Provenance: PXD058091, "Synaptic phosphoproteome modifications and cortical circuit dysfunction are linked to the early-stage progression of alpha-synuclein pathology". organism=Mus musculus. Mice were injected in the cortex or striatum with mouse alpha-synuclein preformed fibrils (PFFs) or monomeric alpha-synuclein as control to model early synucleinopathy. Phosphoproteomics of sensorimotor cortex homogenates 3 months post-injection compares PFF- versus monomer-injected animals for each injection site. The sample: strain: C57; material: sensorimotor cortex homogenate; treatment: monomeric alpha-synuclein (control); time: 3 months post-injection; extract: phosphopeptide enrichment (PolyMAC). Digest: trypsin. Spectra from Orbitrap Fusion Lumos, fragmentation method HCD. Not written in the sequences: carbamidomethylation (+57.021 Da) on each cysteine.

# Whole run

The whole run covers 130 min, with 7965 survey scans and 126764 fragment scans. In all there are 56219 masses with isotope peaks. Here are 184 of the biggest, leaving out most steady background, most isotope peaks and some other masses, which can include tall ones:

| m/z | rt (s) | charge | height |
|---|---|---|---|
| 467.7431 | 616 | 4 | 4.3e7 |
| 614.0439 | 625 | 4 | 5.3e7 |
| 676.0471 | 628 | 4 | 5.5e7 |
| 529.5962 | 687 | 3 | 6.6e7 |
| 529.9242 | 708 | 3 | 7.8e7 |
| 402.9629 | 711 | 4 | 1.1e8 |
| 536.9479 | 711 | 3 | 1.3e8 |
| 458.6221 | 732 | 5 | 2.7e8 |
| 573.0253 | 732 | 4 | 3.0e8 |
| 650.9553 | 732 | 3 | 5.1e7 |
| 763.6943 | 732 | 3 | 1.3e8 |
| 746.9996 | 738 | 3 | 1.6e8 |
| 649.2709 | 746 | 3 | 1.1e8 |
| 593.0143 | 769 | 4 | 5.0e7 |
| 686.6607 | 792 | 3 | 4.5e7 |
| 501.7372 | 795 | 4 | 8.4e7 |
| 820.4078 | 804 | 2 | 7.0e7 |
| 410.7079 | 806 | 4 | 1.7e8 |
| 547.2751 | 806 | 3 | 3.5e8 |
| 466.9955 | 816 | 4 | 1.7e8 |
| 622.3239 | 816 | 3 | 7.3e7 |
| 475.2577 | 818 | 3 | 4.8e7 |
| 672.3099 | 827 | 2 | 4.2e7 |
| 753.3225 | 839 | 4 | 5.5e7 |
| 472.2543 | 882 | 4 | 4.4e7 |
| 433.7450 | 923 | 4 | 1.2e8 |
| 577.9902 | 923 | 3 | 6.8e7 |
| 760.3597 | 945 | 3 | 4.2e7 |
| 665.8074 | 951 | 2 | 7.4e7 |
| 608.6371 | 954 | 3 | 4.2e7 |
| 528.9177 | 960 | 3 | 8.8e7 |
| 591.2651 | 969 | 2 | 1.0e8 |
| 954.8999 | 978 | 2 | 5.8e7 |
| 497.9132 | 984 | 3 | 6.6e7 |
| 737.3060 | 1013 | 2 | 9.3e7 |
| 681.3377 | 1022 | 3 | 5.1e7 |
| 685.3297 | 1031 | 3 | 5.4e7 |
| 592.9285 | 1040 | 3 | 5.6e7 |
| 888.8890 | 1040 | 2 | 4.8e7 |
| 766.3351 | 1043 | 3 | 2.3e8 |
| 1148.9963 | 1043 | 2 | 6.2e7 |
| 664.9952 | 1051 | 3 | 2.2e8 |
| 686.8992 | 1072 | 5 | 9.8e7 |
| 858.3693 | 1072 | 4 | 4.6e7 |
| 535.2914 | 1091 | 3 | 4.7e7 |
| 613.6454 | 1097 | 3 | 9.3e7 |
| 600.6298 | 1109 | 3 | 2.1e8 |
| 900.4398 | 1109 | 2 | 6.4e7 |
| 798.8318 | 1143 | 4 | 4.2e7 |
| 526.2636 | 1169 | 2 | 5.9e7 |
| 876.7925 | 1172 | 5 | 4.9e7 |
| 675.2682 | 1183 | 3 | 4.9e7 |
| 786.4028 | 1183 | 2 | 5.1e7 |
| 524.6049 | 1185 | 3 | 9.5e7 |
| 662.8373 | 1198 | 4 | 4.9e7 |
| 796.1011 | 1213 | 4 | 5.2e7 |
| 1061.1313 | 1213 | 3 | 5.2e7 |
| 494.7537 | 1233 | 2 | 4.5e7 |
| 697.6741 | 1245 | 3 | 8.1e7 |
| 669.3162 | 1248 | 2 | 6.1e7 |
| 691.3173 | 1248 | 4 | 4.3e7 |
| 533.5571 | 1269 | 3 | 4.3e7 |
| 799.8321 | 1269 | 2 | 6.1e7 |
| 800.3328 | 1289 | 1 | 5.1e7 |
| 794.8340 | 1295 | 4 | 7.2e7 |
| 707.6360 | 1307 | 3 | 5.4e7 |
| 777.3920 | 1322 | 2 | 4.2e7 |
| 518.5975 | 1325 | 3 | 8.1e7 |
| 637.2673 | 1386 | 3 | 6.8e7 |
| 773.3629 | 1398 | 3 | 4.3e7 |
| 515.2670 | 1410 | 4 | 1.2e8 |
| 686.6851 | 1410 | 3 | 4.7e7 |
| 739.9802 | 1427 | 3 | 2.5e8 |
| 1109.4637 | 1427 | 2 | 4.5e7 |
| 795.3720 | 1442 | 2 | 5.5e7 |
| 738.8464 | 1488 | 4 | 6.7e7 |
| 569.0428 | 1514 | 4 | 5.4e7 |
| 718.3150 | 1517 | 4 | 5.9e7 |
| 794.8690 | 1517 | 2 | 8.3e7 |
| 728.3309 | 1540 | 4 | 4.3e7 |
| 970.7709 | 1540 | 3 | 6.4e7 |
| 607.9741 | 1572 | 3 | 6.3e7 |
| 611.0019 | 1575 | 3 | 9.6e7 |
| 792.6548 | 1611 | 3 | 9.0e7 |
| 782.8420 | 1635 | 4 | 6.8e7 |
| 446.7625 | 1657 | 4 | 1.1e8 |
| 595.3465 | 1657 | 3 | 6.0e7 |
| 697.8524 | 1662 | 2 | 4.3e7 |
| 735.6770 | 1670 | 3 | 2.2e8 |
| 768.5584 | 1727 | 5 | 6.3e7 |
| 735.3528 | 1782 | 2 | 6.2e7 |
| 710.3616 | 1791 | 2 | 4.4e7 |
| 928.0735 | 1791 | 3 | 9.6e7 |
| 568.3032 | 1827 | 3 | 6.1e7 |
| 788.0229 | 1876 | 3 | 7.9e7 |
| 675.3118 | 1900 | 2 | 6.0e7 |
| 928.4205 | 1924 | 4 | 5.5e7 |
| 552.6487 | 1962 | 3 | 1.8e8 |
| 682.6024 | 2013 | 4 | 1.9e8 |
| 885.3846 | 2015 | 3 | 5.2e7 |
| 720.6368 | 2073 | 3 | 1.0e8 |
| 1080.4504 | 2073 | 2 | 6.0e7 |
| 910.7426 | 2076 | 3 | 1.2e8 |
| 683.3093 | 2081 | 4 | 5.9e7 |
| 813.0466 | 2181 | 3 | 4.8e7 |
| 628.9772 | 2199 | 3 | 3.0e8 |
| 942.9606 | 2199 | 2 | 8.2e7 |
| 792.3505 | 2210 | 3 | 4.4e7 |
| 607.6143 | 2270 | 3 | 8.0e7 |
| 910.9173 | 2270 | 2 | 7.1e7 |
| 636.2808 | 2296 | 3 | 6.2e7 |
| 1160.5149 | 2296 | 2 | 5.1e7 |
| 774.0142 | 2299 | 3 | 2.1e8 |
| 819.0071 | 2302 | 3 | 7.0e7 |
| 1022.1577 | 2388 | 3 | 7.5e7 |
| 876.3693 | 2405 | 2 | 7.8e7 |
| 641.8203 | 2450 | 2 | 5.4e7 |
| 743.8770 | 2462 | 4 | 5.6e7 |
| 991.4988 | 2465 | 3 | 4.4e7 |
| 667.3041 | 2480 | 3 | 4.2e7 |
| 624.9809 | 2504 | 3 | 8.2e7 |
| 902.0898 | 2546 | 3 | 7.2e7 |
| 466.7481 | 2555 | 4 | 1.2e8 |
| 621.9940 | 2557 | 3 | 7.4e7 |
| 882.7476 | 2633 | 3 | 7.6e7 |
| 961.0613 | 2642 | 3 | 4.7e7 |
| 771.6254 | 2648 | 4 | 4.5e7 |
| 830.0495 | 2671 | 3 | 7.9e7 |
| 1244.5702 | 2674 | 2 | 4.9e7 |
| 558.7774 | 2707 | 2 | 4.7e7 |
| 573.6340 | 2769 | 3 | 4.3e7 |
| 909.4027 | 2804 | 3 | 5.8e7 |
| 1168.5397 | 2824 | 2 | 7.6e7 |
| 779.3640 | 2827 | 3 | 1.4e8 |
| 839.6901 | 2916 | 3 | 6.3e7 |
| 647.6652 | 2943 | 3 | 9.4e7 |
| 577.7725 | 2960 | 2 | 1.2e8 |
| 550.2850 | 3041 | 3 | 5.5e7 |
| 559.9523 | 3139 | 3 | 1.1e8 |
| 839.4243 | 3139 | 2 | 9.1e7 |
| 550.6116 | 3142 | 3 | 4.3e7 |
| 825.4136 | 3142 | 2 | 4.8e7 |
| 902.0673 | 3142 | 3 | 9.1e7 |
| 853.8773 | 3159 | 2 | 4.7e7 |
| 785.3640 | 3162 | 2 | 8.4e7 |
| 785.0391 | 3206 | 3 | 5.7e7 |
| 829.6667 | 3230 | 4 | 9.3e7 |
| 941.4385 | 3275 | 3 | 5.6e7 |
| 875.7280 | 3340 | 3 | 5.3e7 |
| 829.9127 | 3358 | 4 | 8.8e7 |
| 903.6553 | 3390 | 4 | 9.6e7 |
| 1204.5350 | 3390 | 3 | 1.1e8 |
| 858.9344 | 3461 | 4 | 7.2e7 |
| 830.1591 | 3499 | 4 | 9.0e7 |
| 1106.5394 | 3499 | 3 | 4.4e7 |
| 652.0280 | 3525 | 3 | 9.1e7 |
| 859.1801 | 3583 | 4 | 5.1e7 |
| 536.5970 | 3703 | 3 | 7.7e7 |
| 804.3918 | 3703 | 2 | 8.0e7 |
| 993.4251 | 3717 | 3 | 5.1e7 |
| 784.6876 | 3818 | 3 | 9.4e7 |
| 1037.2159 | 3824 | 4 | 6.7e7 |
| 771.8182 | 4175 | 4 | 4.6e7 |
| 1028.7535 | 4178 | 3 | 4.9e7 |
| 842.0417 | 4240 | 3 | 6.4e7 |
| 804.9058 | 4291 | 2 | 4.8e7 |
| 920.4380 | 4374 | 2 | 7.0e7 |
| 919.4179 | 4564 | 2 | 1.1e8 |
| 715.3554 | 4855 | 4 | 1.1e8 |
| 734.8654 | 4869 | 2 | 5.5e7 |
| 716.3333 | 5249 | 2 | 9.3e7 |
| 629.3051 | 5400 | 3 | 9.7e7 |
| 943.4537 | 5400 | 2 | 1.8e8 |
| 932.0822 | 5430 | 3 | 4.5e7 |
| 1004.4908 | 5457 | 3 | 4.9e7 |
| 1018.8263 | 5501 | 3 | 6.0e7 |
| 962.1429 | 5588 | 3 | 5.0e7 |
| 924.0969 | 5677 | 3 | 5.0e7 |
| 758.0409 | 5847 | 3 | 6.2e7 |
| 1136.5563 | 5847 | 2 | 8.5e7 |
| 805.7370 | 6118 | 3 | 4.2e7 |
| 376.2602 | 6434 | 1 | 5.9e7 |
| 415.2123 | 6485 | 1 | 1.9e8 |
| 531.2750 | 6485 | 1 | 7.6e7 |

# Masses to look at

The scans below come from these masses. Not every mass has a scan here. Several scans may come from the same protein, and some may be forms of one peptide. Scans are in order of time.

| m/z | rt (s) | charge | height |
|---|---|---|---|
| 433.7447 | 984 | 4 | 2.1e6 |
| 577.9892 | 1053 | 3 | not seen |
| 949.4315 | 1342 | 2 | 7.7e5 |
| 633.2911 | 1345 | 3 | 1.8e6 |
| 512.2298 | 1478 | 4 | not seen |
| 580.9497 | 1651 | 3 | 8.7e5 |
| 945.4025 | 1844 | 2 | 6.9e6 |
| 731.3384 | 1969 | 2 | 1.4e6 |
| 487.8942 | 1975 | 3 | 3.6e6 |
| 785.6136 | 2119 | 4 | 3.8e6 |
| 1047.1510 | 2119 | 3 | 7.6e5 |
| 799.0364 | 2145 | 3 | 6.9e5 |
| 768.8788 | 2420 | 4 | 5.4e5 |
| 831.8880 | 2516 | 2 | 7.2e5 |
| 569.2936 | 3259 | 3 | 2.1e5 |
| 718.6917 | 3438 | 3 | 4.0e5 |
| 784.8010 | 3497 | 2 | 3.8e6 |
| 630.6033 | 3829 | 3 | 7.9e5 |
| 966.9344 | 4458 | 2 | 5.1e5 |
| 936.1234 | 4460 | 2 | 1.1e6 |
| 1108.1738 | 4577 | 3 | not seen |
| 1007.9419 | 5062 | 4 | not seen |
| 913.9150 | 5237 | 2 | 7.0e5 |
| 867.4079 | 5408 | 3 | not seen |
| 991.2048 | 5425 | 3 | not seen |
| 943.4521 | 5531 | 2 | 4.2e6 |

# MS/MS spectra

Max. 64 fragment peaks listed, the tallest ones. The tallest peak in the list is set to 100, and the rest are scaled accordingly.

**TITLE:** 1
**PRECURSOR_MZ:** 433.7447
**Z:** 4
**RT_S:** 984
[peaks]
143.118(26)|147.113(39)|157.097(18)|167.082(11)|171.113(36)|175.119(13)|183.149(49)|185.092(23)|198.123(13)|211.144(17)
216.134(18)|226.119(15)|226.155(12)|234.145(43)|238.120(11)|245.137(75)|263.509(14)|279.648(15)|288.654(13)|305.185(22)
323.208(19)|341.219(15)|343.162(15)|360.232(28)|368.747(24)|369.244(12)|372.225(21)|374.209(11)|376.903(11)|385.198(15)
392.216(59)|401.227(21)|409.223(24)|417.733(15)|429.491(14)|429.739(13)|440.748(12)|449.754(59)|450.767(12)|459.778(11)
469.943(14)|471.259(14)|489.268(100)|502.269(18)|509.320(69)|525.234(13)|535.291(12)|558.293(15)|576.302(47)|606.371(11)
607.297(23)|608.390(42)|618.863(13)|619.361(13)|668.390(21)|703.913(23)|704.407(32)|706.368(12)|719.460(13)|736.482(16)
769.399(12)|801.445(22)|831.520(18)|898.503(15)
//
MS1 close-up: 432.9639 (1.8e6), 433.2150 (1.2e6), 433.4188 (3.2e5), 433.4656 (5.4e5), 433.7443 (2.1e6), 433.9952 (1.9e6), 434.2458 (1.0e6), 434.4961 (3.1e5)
Peak annotations: 175.119 y1, 898.503 y10, 449.754 y10++, 226.119 b3, 305.185 y6-NH3++, 440.748 y10-H2O++, 198.123 a3, 429.491 parent-NH3++++, 429.739 parent-NH3++++ iso1
Best candidate: AGPGPAVAAAAAGGSLVPAAR
Estimated confidence: 0.60
From: Ubiquitin-conjugating enzyme E2Q-like protein 1 (Ube2ql1, E9QMD2), if the peptide is right

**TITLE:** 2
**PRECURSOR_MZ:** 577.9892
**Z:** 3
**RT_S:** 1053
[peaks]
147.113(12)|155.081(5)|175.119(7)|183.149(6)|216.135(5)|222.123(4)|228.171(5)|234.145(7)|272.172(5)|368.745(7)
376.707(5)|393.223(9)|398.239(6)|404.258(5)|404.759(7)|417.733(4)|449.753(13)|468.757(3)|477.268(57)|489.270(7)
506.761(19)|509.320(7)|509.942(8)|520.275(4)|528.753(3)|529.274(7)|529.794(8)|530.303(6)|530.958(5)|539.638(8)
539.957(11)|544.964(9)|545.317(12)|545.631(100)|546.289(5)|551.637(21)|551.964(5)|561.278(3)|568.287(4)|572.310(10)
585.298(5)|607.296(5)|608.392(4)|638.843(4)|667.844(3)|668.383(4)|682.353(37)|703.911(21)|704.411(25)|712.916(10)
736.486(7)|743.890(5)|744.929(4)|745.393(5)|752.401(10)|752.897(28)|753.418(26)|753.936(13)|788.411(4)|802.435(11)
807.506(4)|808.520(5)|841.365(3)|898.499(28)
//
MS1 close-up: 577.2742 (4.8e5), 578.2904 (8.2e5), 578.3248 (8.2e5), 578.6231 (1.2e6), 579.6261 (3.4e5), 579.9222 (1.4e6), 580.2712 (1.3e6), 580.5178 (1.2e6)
Peak annotations: 175.119 y1, 898.499 y10, 449.753 y10++, 753.936 y18++, 802.435 y19++, 753.418 y8-NH3, 668.383 y16-NH3++, 744.929 y18-H2O++, 745.393 b10-H2O, 572.310 parent-NH3+++
Best candidate: AGPGPAVAAAAAGGSLVPAAR
Estimated confidence: 0.60
From: Ubiquitin-conjugating enzyme E2Q-like protein 1 (Ube2ql1, E9QMD2), if the peptide is right

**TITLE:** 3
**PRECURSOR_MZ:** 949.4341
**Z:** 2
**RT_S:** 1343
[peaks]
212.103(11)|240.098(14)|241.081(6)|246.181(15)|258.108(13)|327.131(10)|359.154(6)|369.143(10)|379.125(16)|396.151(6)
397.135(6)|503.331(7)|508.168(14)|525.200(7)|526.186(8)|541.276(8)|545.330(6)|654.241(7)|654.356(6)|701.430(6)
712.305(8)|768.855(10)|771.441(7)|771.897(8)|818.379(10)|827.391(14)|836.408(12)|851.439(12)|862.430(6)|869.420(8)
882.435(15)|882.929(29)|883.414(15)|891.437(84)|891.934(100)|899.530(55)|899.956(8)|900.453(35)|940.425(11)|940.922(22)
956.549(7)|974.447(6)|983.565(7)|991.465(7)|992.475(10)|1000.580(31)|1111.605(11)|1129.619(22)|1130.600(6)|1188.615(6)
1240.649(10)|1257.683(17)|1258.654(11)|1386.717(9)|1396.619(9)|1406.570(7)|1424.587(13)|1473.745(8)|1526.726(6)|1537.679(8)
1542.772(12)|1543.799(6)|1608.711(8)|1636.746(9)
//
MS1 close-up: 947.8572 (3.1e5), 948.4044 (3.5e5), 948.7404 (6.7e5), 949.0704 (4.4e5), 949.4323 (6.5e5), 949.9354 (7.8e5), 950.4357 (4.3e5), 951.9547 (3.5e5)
Peak annotations: 246.181 y2, 545.330 y5, 701.430 y6, 899.530 y8, 1000.580 y9, 1129.619 y10, 1257.683 y11, 1386.717 y12, 1473.745 y13, 258.108 b2, 1111.605 y10-H2O, 1240.649 y11-NH3, 1542.772 y14-H3PO4, 771.897 y14-H3PO4++, 836.408 y15-H3PO4++, 240.098 b2-H2O, 241.081 b2-NH3, 327.131 b3-H3PO4, 827.391 b15-H3PO4++, 940.425 parent-H2O++, 940.922 parent-NH3++, 359.154 internal QET, 541.276 internal PTRGE, 654.356 internal PTRGEL
Best candidate: QES[Phospho]SEQETPTRGELVK
Estimated confidence: 0.95
From: Spectrin beta chain (Sptbn4, Q8VIE5)

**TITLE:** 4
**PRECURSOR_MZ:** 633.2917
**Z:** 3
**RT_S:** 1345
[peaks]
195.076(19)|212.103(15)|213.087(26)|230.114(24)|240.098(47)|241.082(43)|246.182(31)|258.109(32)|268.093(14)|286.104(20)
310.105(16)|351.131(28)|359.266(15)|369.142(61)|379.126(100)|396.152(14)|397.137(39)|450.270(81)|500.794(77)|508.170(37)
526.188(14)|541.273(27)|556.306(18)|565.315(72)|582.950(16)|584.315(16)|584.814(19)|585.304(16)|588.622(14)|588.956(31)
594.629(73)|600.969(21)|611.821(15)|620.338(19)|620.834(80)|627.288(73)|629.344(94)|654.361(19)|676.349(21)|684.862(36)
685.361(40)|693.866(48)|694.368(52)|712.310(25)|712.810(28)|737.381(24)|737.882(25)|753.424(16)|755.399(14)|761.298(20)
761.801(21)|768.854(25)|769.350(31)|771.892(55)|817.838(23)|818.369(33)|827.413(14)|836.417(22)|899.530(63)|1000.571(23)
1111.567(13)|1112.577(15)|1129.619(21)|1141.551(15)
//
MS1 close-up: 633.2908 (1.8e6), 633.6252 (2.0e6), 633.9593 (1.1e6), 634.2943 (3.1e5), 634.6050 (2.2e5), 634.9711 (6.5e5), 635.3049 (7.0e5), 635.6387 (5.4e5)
The same neutral mass as scan 3, in a different charge state and at about the same time. The peaks in common include scan 3's b2, y2, y8, y9 and y10.
Peak annotations: 246.182 y2, 359.266 y3, 899.530 y8, 450.270 y8++, 1000.571 y9, 500.794 y9++, 1129.619 y10, 565.315 y10++, 629.344 y11++, 693.866 y12++, 737.381 y13++, 258.109 b2, 556.306 y10-H2O++, 620.338 y11-H2O++, 620.834 y11-NH3++, 684.862 y12-H2O++, 771.892 y14-H3PO4++, 836.417 y15-H3PO4++, 240.098 b2-H2O, 241.082 b2-NH3, 761.298 b13-H2O++, 817.838 b14-H2O++, 230.114 a2, 627.288 parent-H2O+++, 541.273 internal PTRGE, 654.361 internal PTRGEL, 685.361 y12-H2O++ iso1, 694.368 y12++ iso1, 737.882 y13++ iso1, 761.801 b13-H2O++ iso1
Best candidate: QES[Phospho]SEQETPTRGELVK
Estimated confidence: 0.95
From: Spectrin beta chain (Sptbn4, Q8VIE5)

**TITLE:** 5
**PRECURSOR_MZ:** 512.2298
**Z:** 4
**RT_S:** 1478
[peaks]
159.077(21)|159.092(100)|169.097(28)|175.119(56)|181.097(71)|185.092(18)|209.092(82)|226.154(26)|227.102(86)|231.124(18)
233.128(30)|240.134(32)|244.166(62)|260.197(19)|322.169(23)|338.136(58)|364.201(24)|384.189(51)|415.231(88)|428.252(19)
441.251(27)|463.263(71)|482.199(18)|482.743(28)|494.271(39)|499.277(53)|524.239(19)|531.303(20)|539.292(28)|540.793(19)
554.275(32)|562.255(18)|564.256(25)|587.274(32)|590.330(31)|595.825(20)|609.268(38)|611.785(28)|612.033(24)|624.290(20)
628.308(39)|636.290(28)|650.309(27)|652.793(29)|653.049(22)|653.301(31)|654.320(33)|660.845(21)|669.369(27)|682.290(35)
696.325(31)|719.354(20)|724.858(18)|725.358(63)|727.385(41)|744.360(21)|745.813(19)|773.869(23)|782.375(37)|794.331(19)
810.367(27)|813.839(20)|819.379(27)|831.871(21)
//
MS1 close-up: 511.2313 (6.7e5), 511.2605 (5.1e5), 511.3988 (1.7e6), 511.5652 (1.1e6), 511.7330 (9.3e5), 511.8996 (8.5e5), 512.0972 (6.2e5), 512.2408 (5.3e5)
Peak annotations: 175.119 y1, 773.869 y12++, 159.077 b2, 531.303 y9-H3PO4++, 595.825 y10-H3PO4++, 636.290 y10-NH3++, 724.858 y12-H3PO4++, 782.375 y13-H3PO4++
Best candidate: TGEPDEEEGT[Phospho]FRSSIRR
Estimated confidence: 0.30
Alternatives: TGEPDEEEGTFRS[Phospho]SIRR [0.30]; TGEPDEEEGTFRSS[Phospho]IRR [0.30]
The peaks do not settle the modification site.
From: Phospholemman (Fxyd1, Q9Z239)

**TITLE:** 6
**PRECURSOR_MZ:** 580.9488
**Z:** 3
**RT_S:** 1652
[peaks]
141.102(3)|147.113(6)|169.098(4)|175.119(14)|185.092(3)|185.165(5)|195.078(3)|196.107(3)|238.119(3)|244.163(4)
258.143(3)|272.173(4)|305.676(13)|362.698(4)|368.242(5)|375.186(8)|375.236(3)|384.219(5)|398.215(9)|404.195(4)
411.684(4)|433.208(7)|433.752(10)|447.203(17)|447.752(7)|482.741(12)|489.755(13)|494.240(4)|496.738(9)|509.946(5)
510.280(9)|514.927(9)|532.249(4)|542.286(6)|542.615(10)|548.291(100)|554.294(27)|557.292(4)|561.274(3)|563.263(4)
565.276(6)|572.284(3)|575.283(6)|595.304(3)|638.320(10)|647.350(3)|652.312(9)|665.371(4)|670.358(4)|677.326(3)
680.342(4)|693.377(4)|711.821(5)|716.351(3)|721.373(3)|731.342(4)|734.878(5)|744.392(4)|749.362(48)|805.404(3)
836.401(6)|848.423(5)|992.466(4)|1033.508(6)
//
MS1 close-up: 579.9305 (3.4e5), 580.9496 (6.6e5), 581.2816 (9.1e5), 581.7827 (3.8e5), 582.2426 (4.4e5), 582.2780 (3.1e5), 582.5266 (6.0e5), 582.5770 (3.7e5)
Peak annotations: 175.119 y1, 494.240 y4, 565.276 y5, 652.312 y6, 749.362 y7, 375.186 y7++, 848.423 y8, 1033.508 y11, 411.684 b7++, 447.203 b8++, 992.466 b9, 496.738 b9++, 731.342 y7-H2O, 305.676 b5-H3PO4++, 362.698 b7-H3PO4++, 398.215 b8-H3PO4++, 447.752 b9-H3PO4++, 734.878 b15-H3PO4++, 548.291 parent-H3PO4+++, 185.092 internal PS
Best candidate: DRRLS[Phospho]GGAVPSASMTR
Estimated confidence: 0.99
From: Protein NDRG4 (Ndrg4, Q8BTG7)

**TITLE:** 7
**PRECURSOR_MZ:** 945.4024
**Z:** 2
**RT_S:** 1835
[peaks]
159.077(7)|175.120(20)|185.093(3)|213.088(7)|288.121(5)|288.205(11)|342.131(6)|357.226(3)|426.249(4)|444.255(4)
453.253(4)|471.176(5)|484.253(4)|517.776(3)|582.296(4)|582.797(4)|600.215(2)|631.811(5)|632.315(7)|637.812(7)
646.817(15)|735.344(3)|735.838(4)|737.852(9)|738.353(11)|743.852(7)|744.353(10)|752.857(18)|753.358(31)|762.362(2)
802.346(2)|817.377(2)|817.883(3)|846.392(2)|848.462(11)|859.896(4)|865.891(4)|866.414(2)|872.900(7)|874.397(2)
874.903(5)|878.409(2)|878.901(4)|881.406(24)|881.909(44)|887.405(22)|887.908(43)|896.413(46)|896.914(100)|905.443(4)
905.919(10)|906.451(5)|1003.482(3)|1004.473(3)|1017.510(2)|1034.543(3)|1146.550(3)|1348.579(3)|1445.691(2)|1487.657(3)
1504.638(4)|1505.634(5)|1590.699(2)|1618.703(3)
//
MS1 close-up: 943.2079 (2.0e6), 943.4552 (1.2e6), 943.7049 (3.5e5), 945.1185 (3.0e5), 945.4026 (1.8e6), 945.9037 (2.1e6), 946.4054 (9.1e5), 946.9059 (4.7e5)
Peak annotations: 175.120 y1, 288.205 y2, 1003.482 y8, 1505.634 y12, 159.077 b2, 288.121 b3, 1348.579 b12, 357.226 y3-H3PO4, 444.255 y4-H3PO4, 453.253 y8-H3PO4++, 1034.543 y9-H3PO4, 517.776 y9-H3PO4++, 582.296 y10-H3PO4++, 646.817 y11-H3PO4++, 752.857 y13-H3PO4++, 817.377 y14-H3PO4++, 1504.638 b14-H3PO4, 896.413 parent-H3PO4++, 342.131 internal EPD, 471.176 internal EPDE, 600.215 internal PDEEE, 582.797 y10-H3PO4++ iso1, 753.358 y13-H3PO4++ iso1, 817.883 y14-H3PO4++ iso1
Best candidate: TGEPDEEEGTFRSS[Phospho]IR
Estimated confidence: 0.80
Alternatives: TGEPDEEEGTFRS[Phospho]SIR [0.20]
The peaks do not settle the modification site.
From: Phospholemman (Fxyd1, Q9Z239)

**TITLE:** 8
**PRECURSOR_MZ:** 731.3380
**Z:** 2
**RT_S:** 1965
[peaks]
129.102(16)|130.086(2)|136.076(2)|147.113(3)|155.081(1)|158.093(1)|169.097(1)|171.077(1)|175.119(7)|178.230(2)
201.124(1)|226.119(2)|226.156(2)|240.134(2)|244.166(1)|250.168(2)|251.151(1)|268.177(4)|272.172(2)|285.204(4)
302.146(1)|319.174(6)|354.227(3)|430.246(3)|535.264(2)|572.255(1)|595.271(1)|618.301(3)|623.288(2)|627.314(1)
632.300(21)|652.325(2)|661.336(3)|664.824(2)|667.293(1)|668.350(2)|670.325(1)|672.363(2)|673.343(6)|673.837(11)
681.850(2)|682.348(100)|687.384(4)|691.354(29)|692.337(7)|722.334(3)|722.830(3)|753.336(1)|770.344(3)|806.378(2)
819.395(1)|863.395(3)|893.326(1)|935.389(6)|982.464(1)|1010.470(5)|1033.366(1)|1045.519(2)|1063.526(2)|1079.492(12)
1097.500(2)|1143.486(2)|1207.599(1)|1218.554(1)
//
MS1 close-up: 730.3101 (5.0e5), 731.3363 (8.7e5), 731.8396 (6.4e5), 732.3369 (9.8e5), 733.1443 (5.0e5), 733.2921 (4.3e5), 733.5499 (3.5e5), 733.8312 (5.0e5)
Peak annotations: 175.119 y1, 319.174 y3, 692.337 y6, 806.378 y7, 863.395 y8, 1010.470 y9, 667.293 y11++, 285.204 b2, 770.344 b6, 1143.486 b9, 572.255 b9++, 158.093 y1-NH3, 302.146 y3-NH3, 1079.492 y10-H3PO4, 618.301 y11-H3PO4++, 268.177 b2-NH3, 354.227 b3-H3PO4, 672.363 b6-H3PO4, 1045.519 b9-H3PO4, 682.348 parent-H3PO4++, 722.334 parent-H2O++, 722.830 parent-NH3++
Best candidate: KRS[Phospho]FGNPFEGSR
Estimated confidence: 0.99
From: Calcium/calmodulin-dependent protein kinase kinase 2 (Camkk2, Q8C078)

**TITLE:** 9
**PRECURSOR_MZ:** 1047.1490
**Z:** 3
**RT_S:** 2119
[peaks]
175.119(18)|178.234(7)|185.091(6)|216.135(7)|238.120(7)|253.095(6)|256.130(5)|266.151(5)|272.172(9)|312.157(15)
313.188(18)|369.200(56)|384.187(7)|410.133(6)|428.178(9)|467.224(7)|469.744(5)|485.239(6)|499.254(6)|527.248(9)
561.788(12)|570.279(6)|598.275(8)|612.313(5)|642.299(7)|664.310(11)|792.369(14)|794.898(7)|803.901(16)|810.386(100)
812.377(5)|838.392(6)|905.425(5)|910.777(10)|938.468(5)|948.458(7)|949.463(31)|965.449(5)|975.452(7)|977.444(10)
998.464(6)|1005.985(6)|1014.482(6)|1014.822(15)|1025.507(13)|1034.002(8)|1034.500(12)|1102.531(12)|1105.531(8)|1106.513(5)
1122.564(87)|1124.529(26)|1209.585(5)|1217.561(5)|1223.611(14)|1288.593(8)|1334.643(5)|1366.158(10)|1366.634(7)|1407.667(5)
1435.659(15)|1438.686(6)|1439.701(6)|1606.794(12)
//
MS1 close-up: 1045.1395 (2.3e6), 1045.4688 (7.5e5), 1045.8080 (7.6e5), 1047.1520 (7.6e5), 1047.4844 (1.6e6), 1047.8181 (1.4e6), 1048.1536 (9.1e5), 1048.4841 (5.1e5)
Peak annotations: 175.119 y1, 369.200 y3, 642.299 y6, 810.386 y8, 938.468 y9, 469.744 y9++, 1025.507 y10, 1122.564 y11, 561.788 y11++, 1223.611 y12, 612.313 y12++, 1438.686 y14, 1606.794 y16, 803.901 y16++, 1034.002 y22++, 1102.531 y23++, 910.777 y28+++, 410.133 b3, 792.369 y8-H2O, 1105.531 y11-NH3, 1334.643 y13-NH3, 794.898 y16-H2O++, 312.157 b3-H3PO4, 838.392 b8-H3PO4, 975.452 b9-H3PO4, 1217.561 b13-H3PO4, 1288.593 b14-H3PO4, 1435.659 b15-H3PO4, 253.095 a2, 1014.482 parent-H3PO4+++, 185.091 internal PS, 216.135 internal SK, 238.120 internal PAS-H2O, 256.130 internal PAS, 313.188 internal PSK, 384.187 internal PASQ, 428.178 internal PSEN, 485.239 internal PASQT, 527.248 internal PSENV, 664.310 internal PSENVH, 1014.822 parent-H3PO4+++ iso1, 1034.500 y22++ iso1, 1439.701 y14 iso1
Best candidate: S[Phospho]LEPSENVHGAGGAFPASQTPSKPASADGHR
Estimated confidence: 0.95
From: Proto-oncogene tyrosine-protein kinase Src (Src, P05480)

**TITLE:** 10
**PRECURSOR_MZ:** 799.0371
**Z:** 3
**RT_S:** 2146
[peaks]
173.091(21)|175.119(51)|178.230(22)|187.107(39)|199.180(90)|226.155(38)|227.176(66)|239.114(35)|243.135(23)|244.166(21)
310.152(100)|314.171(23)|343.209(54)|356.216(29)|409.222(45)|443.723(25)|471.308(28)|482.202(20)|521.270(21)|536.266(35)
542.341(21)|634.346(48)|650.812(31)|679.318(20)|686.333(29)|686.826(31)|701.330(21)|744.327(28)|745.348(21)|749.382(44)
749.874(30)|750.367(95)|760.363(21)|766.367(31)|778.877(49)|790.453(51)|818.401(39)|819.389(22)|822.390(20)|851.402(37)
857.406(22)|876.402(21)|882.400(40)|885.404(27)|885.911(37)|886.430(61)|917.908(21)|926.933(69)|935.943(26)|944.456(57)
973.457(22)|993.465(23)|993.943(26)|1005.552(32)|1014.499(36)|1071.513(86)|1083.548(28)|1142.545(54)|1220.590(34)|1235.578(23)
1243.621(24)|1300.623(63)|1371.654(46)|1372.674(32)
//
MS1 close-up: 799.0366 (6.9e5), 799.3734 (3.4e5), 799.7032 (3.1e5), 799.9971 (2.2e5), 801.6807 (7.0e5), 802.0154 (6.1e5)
Peak annotations: 175.119 y1, 521.270 y5, 634.346 y6, 749.382 y7, 886.430 y8, 443.723 y8++, 1014.499 y10, 1071.513 y11, 536.266 y11++, 1142.545 y12, 1243.621 y13, 1300.623 y14, 650.812 y14++, 1371.654 y15, 686.333 y15++, 750.367 y17++, 778.877 y18++, 822.390 y19++, 227.176 b2, 356.216 b3, 885.404 y21-H3PO4++, 935.943 y22-H3PO4++, 199.180 a2, 766.367 parent-H3PO4+++, 173.091 internal AT, 243.135 internal LE, 314.171 internal LEA, 885.911 y21-H3PO4++ iso1
Best candidate: LLEATS[Phospho]GSGGAAGTAGGAHDLSSTAR
Estimated confidence: 0.85
Alternatives: LLEAT[Phospho]SGSGGAAGTAGGAHDLSSTAR [0.10]
The peaks do not settle the modification site.
From: Spectrin beta chain (Sptbn4, Q8VIE5)

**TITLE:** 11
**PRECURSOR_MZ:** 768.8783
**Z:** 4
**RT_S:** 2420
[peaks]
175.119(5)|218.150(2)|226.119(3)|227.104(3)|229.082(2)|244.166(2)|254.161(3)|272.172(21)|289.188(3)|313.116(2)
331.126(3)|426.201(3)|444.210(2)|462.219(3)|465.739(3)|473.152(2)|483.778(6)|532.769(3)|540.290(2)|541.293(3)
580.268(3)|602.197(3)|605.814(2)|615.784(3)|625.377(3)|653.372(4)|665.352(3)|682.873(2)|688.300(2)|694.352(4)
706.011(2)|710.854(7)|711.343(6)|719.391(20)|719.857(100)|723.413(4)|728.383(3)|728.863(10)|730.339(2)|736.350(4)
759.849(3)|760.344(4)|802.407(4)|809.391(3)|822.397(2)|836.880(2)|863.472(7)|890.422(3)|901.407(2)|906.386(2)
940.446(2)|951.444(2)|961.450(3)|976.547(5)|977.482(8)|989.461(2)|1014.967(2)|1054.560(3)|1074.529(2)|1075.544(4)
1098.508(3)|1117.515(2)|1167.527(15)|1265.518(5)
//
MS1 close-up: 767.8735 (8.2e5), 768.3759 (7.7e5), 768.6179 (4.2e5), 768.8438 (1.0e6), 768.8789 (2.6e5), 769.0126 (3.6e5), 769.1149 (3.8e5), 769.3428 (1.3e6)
Peak annotations: no assignments
Best candidate: unknown

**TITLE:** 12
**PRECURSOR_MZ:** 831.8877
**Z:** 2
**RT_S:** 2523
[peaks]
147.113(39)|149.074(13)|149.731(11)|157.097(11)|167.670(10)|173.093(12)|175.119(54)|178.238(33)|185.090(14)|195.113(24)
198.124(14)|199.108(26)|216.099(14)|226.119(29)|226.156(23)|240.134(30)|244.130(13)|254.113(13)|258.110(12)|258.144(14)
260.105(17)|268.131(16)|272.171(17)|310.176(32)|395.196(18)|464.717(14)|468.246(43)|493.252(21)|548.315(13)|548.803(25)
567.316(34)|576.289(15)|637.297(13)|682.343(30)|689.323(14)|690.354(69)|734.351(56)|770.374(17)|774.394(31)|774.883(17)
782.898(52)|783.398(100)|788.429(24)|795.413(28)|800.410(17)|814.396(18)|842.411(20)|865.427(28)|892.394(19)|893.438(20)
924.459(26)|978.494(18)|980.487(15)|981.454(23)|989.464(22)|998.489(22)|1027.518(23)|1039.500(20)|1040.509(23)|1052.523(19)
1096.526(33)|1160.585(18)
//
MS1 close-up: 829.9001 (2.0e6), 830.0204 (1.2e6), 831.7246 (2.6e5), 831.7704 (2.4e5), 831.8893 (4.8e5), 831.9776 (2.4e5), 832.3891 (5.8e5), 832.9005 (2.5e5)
Peak annotations: 147.113 y1, 310.176 y2, 468.246 y4, 567.316 y5, 682.343 y6, 795.413 y7, 924.459 y8, 1039.500 y9, 198.124 b2-H3PO4, 770.374 b7-H3PO4, 998.489 b9-H3PO4, 782.898 parent-H3PO4++, 240.134 internal VGT-H2O, 258.144 internal VGT, 1040.509 y9 iso1
Best candidate: KS[Phospho]QSIDEIDVGTYK
Estimated confidence: 0.70
Alternatives: KSQS[Phospho]IDEIDVGTYK [0.25]
The peaks do not settle the modification site.
From: Leucine-rich repeat-containing protein 7 (Lrrc7, Q80TE7)

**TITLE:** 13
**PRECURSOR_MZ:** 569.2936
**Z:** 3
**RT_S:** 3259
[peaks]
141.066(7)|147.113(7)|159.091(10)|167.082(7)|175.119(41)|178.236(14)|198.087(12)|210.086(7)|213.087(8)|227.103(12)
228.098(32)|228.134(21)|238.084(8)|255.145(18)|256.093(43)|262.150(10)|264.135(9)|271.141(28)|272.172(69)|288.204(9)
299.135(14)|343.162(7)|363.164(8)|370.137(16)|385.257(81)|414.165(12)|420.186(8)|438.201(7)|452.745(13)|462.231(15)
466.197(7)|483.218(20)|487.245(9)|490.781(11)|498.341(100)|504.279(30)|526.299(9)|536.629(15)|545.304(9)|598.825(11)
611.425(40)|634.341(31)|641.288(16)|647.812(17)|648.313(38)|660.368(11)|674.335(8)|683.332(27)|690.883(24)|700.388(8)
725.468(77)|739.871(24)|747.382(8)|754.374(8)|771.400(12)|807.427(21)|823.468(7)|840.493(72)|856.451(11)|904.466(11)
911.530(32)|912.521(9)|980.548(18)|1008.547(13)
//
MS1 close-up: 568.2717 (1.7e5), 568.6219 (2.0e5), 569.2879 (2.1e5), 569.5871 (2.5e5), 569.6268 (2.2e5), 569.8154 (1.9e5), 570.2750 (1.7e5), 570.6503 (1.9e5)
Peak annotations: 175.119 y1, 545.304 y5, 771.400 y7, 647.812 y11++, 683.332 y12++, 739.871 y13++, 228.134 b3, 754.374 y7-NH3, 598.825 y11-H3PO4++, 634.341 y12-H3PO4++, 690.883 y13-H3PO4++, 536.629 parent-H3PO4+++
Best candidate: AGVLASLRS[Phospho]PEAEAVR
Estimated confidence: 0.75
Alternatives: AGVLAS[Phospho]LRSPEAEAVR [0.15]
The peaks do not settle the modification site.
From: Spectrin beta chain (Sptbn4, Q8VIE5)

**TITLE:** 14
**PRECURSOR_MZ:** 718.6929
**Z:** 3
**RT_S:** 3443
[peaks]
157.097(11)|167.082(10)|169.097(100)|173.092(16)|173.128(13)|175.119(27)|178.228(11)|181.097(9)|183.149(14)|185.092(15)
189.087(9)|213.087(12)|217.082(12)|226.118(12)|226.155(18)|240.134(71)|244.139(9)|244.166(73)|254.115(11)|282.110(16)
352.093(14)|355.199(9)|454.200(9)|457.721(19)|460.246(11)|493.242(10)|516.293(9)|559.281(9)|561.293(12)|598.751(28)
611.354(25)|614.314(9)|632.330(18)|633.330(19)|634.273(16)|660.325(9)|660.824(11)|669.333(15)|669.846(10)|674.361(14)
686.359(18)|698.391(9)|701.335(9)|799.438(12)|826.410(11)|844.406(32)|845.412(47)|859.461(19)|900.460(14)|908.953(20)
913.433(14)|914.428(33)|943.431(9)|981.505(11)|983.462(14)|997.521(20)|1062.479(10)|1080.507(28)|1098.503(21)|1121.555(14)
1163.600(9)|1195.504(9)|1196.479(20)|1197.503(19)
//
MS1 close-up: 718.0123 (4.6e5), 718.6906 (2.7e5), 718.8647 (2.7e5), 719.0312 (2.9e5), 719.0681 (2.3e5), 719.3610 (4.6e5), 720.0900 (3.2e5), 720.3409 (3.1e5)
Peak annotations: 175.119 y1, 611.354 y5, 698.391 y6, 799.438 y7, 997.521 y9, 173.092 b2, 632.330 b6, 908.953 y16-NH3++, 633.330 b6 iso1
Best candidate: TAFPSKLETT[Phospho]PTTSPLPER with an M+1 precursor
Estimated confidence: 0.45
Alternatives: TAFPSKLET[Phospho]TPTTSPLPER with an M+1 precursor [0.15]; TAFPS[Phospho]KLETTPTTSPLPER with an M+1 precursor [0.10]
The peaks do not settle the modification site.
From: Leucine-rich repeat-containing protein 7 (Lrrc7, Q80TE7), if the peptide is right

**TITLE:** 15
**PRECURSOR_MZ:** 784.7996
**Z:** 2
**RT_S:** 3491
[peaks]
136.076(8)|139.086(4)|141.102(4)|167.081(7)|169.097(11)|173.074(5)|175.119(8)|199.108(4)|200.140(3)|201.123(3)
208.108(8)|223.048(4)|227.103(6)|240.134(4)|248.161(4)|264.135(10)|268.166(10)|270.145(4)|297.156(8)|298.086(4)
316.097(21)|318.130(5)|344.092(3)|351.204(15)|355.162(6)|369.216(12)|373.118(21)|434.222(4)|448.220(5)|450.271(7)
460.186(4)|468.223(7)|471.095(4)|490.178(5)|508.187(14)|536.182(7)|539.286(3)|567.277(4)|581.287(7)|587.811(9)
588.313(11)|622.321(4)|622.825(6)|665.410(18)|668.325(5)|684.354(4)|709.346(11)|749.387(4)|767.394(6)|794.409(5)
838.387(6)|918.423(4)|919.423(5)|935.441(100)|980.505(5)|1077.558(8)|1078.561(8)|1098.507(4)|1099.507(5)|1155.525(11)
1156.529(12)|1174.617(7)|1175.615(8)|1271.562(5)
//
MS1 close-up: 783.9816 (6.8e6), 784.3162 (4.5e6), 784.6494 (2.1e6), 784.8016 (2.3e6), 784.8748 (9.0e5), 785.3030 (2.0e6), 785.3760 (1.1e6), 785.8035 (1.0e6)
Peak annotations: 175.119 y1, 434.222 y3, 581.287 y4, 709.346 y5, 838.387 y6, 935.441 y7, 468.223 y7++, 1098.507 y8, 1155.525 y9, 471.095 b4, 918.423 y7-NH3, 316.097 b3-H3PO4, 373.118 b4-H3PO4, 536.182 b5-H3PO4, 199.108 internal PE-CO, 227.103 internal PE, 355.162 internal PEQ, 136.076 imm(Y), 919.423 y7-NH3 iso1, 1099.507 y8 iso1, 1156.529 y9 iso1
Best candidate: S[Phospho]MDGYPEQFCVR
Estimated confidence: 0.99
From: Leucine-rich repeat-containing protein 7 (Lrrc7, Q80TE7)

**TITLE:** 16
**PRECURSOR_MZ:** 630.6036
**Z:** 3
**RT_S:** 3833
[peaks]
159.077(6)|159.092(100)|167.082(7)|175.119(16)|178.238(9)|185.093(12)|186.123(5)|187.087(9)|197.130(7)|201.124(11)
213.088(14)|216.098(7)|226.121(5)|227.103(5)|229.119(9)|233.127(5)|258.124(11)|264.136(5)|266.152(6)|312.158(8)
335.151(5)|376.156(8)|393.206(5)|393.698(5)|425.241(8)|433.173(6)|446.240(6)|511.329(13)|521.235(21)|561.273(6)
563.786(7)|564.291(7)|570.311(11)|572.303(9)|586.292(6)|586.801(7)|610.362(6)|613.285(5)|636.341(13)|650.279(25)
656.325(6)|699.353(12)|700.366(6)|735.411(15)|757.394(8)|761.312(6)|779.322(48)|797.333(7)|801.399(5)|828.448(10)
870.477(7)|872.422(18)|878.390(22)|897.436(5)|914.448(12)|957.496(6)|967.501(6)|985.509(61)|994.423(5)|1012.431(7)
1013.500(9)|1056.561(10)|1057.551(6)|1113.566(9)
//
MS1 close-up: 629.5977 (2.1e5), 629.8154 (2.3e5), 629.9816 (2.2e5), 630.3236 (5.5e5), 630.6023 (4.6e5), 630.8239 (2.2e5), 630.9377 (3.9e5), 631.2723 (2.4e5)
Peak annotations: 175.119 y1, 335.151 y2, 521.235 y3, 650.279 y4, 779.322 y5, 878.390 y6, 797.333 b6, 1012.431 b8, 761.312 y5-H2O, 570.311 b5-H3PO4, 699.353 b6-H3PO4, 393.698 b7-H3PO4++, 914.448 b8-H3PO4, 994.423 b8-H2O, 201.124 internal VE-CO, 216.098 internal SQ, 229.119 internal VE, 159.092 imm(W)
Best candidate: KLQS[Phospho]MESQVEEWCR
Estimated confidence: 0.98
From: Spectrin beta chain (Sptbn4, Q8VIE5)

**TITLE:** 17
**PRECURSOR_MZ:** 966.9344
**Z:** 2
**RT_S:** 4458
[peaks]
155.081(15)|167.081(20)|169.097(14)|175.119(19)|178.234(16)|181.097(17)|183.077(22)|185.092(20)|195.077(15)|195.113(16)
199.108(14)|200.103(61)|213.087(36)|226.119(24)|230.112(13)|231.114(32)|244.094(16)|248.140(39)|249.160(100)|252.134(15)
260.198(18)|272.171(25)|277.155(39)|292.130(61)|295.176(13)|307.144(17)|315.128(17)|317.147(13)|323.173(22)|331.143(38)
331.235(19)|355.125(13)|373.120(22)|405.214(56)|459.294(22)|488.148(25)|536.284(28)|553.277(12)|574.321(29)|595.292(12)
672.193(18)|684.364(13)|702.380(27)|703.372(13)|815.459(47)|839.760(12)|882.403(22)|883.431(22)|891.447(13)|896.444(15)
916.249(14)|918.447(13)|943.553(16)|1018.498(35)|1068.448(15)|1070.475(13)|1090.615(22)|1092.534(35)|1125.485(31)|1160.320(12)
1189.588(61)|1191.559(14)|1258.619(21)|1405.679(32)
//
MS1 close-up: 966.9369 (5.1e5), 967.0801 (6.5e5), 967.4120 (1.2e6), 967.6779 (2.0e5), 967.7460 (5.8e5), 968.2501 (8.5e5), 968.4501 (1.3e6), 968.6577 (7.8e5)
Peak annotations: 175.119 y1, 272.171 y2, 536.284 y4, 882.403 y8, 1092.534 y10, 1189.588 y11, 595.292 y11++, 200.103 b2, 331.143 b3, 1405.679 y13-H3PO4, 183.077 b2-NH3
Best candidate: AQMVFS[Phospho]PPLSGSDTYPR
Estimated confidence: 0.99
From: Serine/threonine-protein kinase PAK 5 (Pak5, Q8C015)

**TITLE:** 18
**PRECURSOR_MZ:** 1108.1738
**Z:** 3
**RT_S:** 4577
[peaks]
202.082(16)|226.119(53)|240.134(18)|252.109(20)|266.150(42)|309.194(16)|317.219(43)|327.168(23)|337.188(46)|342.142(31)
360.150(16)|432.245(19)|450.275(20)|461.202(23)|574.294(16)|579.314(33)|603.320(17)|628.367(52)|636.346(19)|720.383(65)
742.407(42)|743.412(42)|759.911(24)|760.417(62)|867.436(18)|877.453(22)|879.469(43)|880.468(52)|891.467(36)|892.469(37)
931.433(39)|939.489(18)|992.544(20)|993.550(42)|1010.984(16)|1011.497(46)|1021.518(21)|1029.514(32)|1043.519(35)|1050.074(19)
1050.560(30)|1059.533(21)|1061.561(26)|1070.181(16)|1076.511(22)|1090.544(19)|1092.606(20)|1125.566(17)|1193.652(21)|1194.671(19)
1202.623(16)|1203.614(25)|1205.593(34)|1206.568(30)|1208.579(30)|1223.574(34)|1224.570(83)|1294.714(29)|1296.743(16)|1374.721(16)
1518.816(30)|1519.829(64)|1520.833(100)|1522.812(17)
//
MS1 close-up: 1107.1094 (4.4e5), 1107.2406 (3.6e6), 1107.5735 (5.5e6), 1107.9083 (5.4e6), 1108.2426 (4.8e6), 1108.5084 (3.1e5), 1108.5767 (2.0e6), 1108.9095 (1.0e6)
Peak annotations: no assignments
Best candidate: no peptide assigned

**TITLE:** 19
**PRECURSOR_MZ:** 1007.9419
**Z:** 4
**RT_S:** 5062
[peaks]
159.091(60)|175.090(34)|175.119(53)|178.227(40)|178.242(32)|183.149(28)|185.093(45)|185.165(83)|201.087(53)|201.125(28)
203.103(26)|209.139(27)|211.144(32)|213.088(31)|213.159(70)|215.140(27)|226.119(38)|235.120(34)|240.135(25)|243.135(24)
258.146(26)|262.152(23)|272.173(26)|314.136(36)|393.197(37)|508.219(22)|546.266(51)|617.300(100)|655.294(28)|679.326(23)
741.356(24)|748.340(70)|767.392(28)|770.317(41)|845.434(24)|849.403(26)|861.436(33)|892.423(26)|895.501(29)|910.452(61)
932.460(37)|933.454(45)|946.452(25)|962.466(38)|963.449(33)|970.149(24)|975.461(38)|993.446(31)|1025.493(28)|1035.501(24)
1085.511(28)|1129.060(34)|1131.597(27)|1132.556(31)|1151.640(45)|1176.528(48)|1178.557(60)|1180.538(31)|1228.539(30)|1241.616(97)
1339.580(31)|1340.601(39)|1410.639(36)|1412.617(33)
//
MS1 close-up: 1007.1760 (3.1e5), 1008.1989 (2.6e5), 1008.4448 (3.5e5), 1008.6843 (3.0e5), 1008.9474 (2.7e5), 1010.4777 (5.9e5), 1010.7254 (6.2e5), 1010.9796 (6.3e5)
Peak annotations: 175.119 y1, 262.152 y2, 393.197 y3, 508.219 y4, 655.294 y5, 770.317 y6, 213.159 b2, 741.356 b13++, 185.165 a2
Best candidate: LVVPNKGYS[Phospho]SLDQS[Phospho]PDEKPLVALDTDSDDDFDMSR
Estimated confidence: 0.15
Alternatives: LVVPNKGYSS[Phospho]LDQS[Phospho]PDEKPLVALDTDSDDDFDMSR [0.10]; LVVPNKGY[Phospho]SSLDQS[Phospho]PDEKPLVALDTDSDDDFDMSR [0.05]; LVVPNKGYS[Phospho]SLDQSPDEKPLVALDTDS[Phospho]DDDFDMSR [0.05]
The peaks do not settle the modification site.
From: Protein FAM219A (Fam219a, Q9D772), if the peptide is right

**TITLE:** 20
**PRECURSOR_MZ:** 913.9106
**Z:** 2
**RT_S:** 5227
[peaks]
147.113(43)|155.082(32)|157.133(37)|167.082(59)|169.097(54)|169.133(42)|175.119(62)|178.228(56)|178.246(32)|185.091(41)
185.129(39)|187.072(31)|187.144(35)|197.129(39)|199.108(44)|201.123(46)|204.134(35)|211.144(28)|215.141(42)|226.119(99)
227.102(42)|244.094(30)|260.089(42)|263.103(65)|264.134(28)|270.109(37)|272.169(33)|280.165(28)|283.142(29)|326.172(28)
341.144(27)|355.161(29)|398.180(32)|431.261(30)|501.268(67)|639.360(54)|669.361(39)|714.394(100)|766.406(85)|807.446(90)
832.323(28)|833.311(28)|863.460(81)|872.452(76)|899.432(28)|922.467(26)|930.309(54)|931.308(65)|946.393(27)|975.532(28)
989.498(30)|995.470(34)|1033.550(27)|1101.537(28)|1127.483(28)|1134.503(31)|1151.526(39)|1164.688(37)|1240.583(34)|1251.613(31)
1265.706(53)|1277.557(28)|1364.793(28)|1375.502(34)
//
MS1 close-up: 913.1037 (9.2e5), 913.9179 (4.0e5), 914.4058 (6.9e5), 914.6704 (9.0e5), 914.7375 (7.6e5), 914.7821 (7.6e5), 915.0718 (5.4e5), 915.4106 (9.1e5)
Peak annotations: no assignments
Best candidate: unidentified

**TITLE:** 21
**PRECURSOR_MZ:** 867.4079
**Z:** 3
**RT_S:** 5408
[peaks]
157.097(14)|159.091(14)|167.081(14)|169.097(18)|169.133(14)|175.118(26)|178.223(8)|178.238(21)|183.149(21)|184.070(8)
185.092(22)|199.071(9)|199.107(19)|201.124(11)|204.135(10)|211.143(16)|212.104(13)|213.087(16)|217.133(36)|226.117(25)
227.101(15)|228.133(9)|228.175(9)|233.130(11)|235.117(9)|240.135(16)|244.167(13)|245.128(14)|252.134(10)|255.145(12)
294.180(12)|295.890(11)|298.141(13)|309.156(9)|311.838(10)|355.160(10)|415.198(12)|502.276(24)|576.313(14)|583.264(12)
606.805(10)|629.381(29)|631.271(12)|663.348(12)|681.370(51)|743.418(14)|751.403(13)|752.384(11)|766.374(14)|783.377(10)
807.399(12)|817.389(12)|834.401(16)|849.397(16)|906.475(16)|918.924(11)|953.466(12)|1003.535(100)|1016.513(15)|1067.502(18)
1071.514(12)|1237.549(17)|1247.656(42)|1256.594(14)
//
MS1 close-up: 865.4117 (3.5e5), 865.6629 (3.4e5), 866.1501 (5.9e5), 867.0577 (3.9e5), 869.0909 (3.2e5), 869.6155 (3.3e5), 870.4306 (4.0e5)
Peak annotations: 175.118 y1, 629.381 y5, 743.418 y6, 906.475 y7, 1003.535 y8, 502.276 y8++, 1247.656 y10, 415.198 b3, 783.377 b6, 1067.502 b10-H3PO4, 159.091 imm(W)
Best candidate: VWEDRPS[Phospho]SAGSTPFPYNPLIMR
Estimated confidence: 0.30
Alternatives: VWEDRPSS[Phospho]AGSTPFPYNPLIMR [0.25]; VWEDRPSSAGST[Phospho]PFPYNPLIMR [0.20]; VWEDRPSSAGS[Phospho]TPFPYNPLIMR [0.10]
The peaks do not settle the modification site.
From: Nuclear receptor corepressor 2 (Ncor2, Q9WU42)

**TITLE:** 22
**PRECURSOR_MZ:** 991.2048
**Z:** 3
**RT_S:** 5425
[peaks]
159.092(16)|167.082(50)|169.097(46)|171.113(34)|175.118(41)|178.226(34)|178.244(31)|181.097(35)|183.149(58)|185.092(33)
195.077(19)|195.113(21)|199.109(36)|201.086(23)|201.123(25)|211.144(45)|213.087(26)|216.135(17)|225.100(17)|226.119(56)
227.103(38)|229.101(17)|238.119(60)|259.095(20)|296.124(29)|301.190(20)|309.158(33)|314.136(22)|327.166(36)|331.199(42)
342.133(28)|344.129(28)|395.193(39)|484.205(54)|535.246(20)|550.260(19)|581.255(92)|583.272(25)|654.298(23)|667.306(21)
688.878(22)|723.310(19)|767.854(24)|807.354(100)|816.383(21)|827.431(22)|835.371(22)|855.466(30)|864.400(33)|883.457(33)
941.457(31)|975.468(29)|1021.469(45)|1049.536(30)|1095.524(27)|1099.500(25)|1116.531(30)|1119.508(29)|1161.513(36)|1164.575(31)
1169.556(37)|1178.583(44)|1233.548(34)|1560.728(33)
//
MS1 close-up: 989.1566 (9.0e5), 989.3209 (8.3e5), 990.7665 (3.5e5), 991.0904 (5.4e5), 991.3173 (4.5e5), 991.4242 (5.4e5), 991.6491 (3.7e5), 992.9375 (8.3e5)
Peak annotations: no assignments
Best candidate: unassigned

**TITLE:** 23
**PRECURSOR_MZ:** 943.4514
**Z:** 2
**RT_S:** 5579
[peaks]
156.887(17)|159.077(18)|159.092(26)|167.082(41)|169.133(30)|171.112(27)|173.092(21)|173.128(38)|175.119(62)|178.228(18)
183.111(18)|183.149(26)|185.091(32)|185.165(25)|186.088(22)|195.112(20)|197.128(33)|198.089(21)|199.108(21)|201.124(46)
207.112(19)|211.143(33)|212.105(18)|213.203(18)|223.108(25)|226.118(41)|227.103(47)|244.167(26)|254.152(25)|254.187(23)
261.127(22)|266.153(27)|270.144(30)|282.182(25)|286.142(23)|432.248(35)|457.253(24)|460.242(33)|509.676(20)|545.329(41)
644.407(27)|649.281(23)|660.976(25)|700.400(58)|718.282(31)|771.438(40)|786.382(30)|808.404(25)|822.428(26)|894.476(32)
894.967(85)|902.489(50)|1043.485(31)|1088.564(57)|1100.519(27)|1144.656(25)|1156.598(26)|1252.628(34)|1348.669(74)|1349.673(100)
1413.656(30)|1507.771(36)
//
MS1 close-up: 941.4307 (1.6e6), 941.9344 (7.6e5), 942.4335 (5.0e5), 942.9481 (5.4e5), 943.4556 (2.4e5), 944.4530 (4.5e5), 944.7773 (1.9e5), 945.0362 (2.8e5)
Peak annotations: 175.119 y1, 700.400 y6, 771.438 y7, 1088.564 y9, 1348.669 y11, 201.124 b2, 183.111 b2-H2O, 282.182 b3-H2O, 173.128 a2, 649.281 internal PYWMA, 159.092 imm(W), 1349.673 y11 iso1
Best candidate: SLVGT[Phospho]PYWMAPEVISR
Estimated confidence: 0.80
Alternatives: S[Phospho]LVGTPYWMAPEVISR [0.10]
The peaks do not settle the modification site.
From: Serine/threonine-protein kinase PAK 5 (Pak5, Q8C015) (or a close relative)

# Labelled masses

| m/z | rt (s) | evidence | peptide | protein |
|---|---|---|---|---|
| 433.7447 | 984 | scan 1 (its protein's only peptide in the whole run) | AGPGPAVAAAAAGGSLVPAAR (uncertain) | Ube2ql1, if the peptide is right (rests on one peptide) |
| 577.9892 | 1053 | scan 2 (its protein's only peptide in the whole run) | AGPGPAVAAAAAGGSLVPAAR (uncertain) | Ube2ql1, if the peptide is right (rests on one peptide) |
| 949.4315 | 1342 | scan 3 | QES[Phospho]SEQETPTRGELVK | Sptbn4 |
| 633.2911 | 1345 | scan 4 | QES[Phospho]SEQETPTRGELVK | Sptbn4 |
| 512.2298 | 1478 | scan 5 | TGEPDEEEGT[Phospho]FRSSIRR (site uncertain) | Fxyd1 |
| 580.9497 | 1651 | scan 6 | DRRLS[Phospho]GGAVPSASMTR | Ndrg4 |
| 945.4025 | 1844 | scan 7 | TGEPDEEEGTFRSS[Phospho]IR (site uncertain) | Fxyd1 |
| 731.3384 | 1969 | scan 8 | KRS[Phospho]FGNPFEGSR | Camkk2 |
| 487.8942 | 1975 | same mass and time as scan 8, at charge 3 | KRS[Phospho]FGNPFEGSR | Camkk2 |
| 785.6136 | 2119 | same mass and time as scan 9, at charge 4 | S[Phospho]LEPSENVHGAGGAFPASQTPSKPASADGHR | Src |
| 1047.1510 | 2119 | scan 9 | S[Phospho]LEPSENVHGAGGAFPASQTPSKPASADGHR | Src |
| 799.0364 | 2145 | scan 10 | LLEATS[Phospho]GSGGAAGTAGGAHDLSSTAR (site uncertain) | Sptbn4 |
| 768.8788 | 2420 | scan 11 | unknown | - |
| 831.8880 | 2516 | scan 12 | KS[Phospho]QSIDEIDVGTYK (site uncertain) | Lrrc7 |
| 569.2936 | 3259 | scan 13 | AGVLASLRS[Phospho]PEAEAVR (site uncertain) | Sptbn4 |
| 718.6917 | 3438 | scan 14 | TAFPSKLETT[Phospho]PTTSPLPER with an M+1 precursor (only a guess) | Lrrc7, if the peptide is right |
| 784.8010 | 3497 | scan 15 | S[Phospho]MDGYPEQFCVR | Lrrc7 |
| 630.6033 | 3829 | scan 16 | KLQS[Phospho]MESQVEEWCR | Sptbn4 |
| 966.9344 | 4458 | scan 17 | AQMVFS[Phospho]PPLSGSDTYPR | Pak5 |
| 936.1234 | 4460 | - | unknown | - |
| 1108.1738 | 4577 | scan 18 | unknown | - |
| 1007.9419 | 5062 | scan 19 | LVVPNKGYS[Phospho]SLDQS[Phospho]PDEKPLVALDTDSDDDFDMSR (only a guess) | Fam219a, if the peptide is right |
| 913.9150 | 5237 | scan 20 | unknown | - |
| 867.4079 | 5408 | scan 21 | VWEDRPS[Phospho]SAGSTPFPYNPLIMR (site uncertain) | Ncor2 |
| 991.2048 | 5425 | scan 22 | unknown | - |
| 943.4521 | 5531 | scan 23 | SLVGT[Phospho]PYWMAPEVISR (site uncertain) | Pak5 (or a close relative) |

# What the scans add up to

- Scans 3, 4, 10, 13 and 16: 4 peptides of Spectrin beta chain (Sptbn4, Q8VIE5). These scans cover residues 667-692, 1447-1460, 1574-1589 and 2299-2314 of its 2561 residues.
- Scans 5 and 7: 2 peptides of Phospholemman (Fxyd1, Q9Z239). These scans cover residues 70-86 of its 92 residues.
- Scans 12 and 15: 2 peptides of Leucine-rich repeat-containing protein 7 (Lrrc7, Q80TE7). These scans cover residues 946-959 and 1392-1403 of its 1490 residues. Scan 14 may belong here too.
- Scans 17 and 23: 2 peptides of Serine/threonine-protein kinase PAK 5 (Pak5, Q8C015). These scans cover residues 336-352 and 602-617 of its 719 residues. 1 of the peptides could also come from a close relative.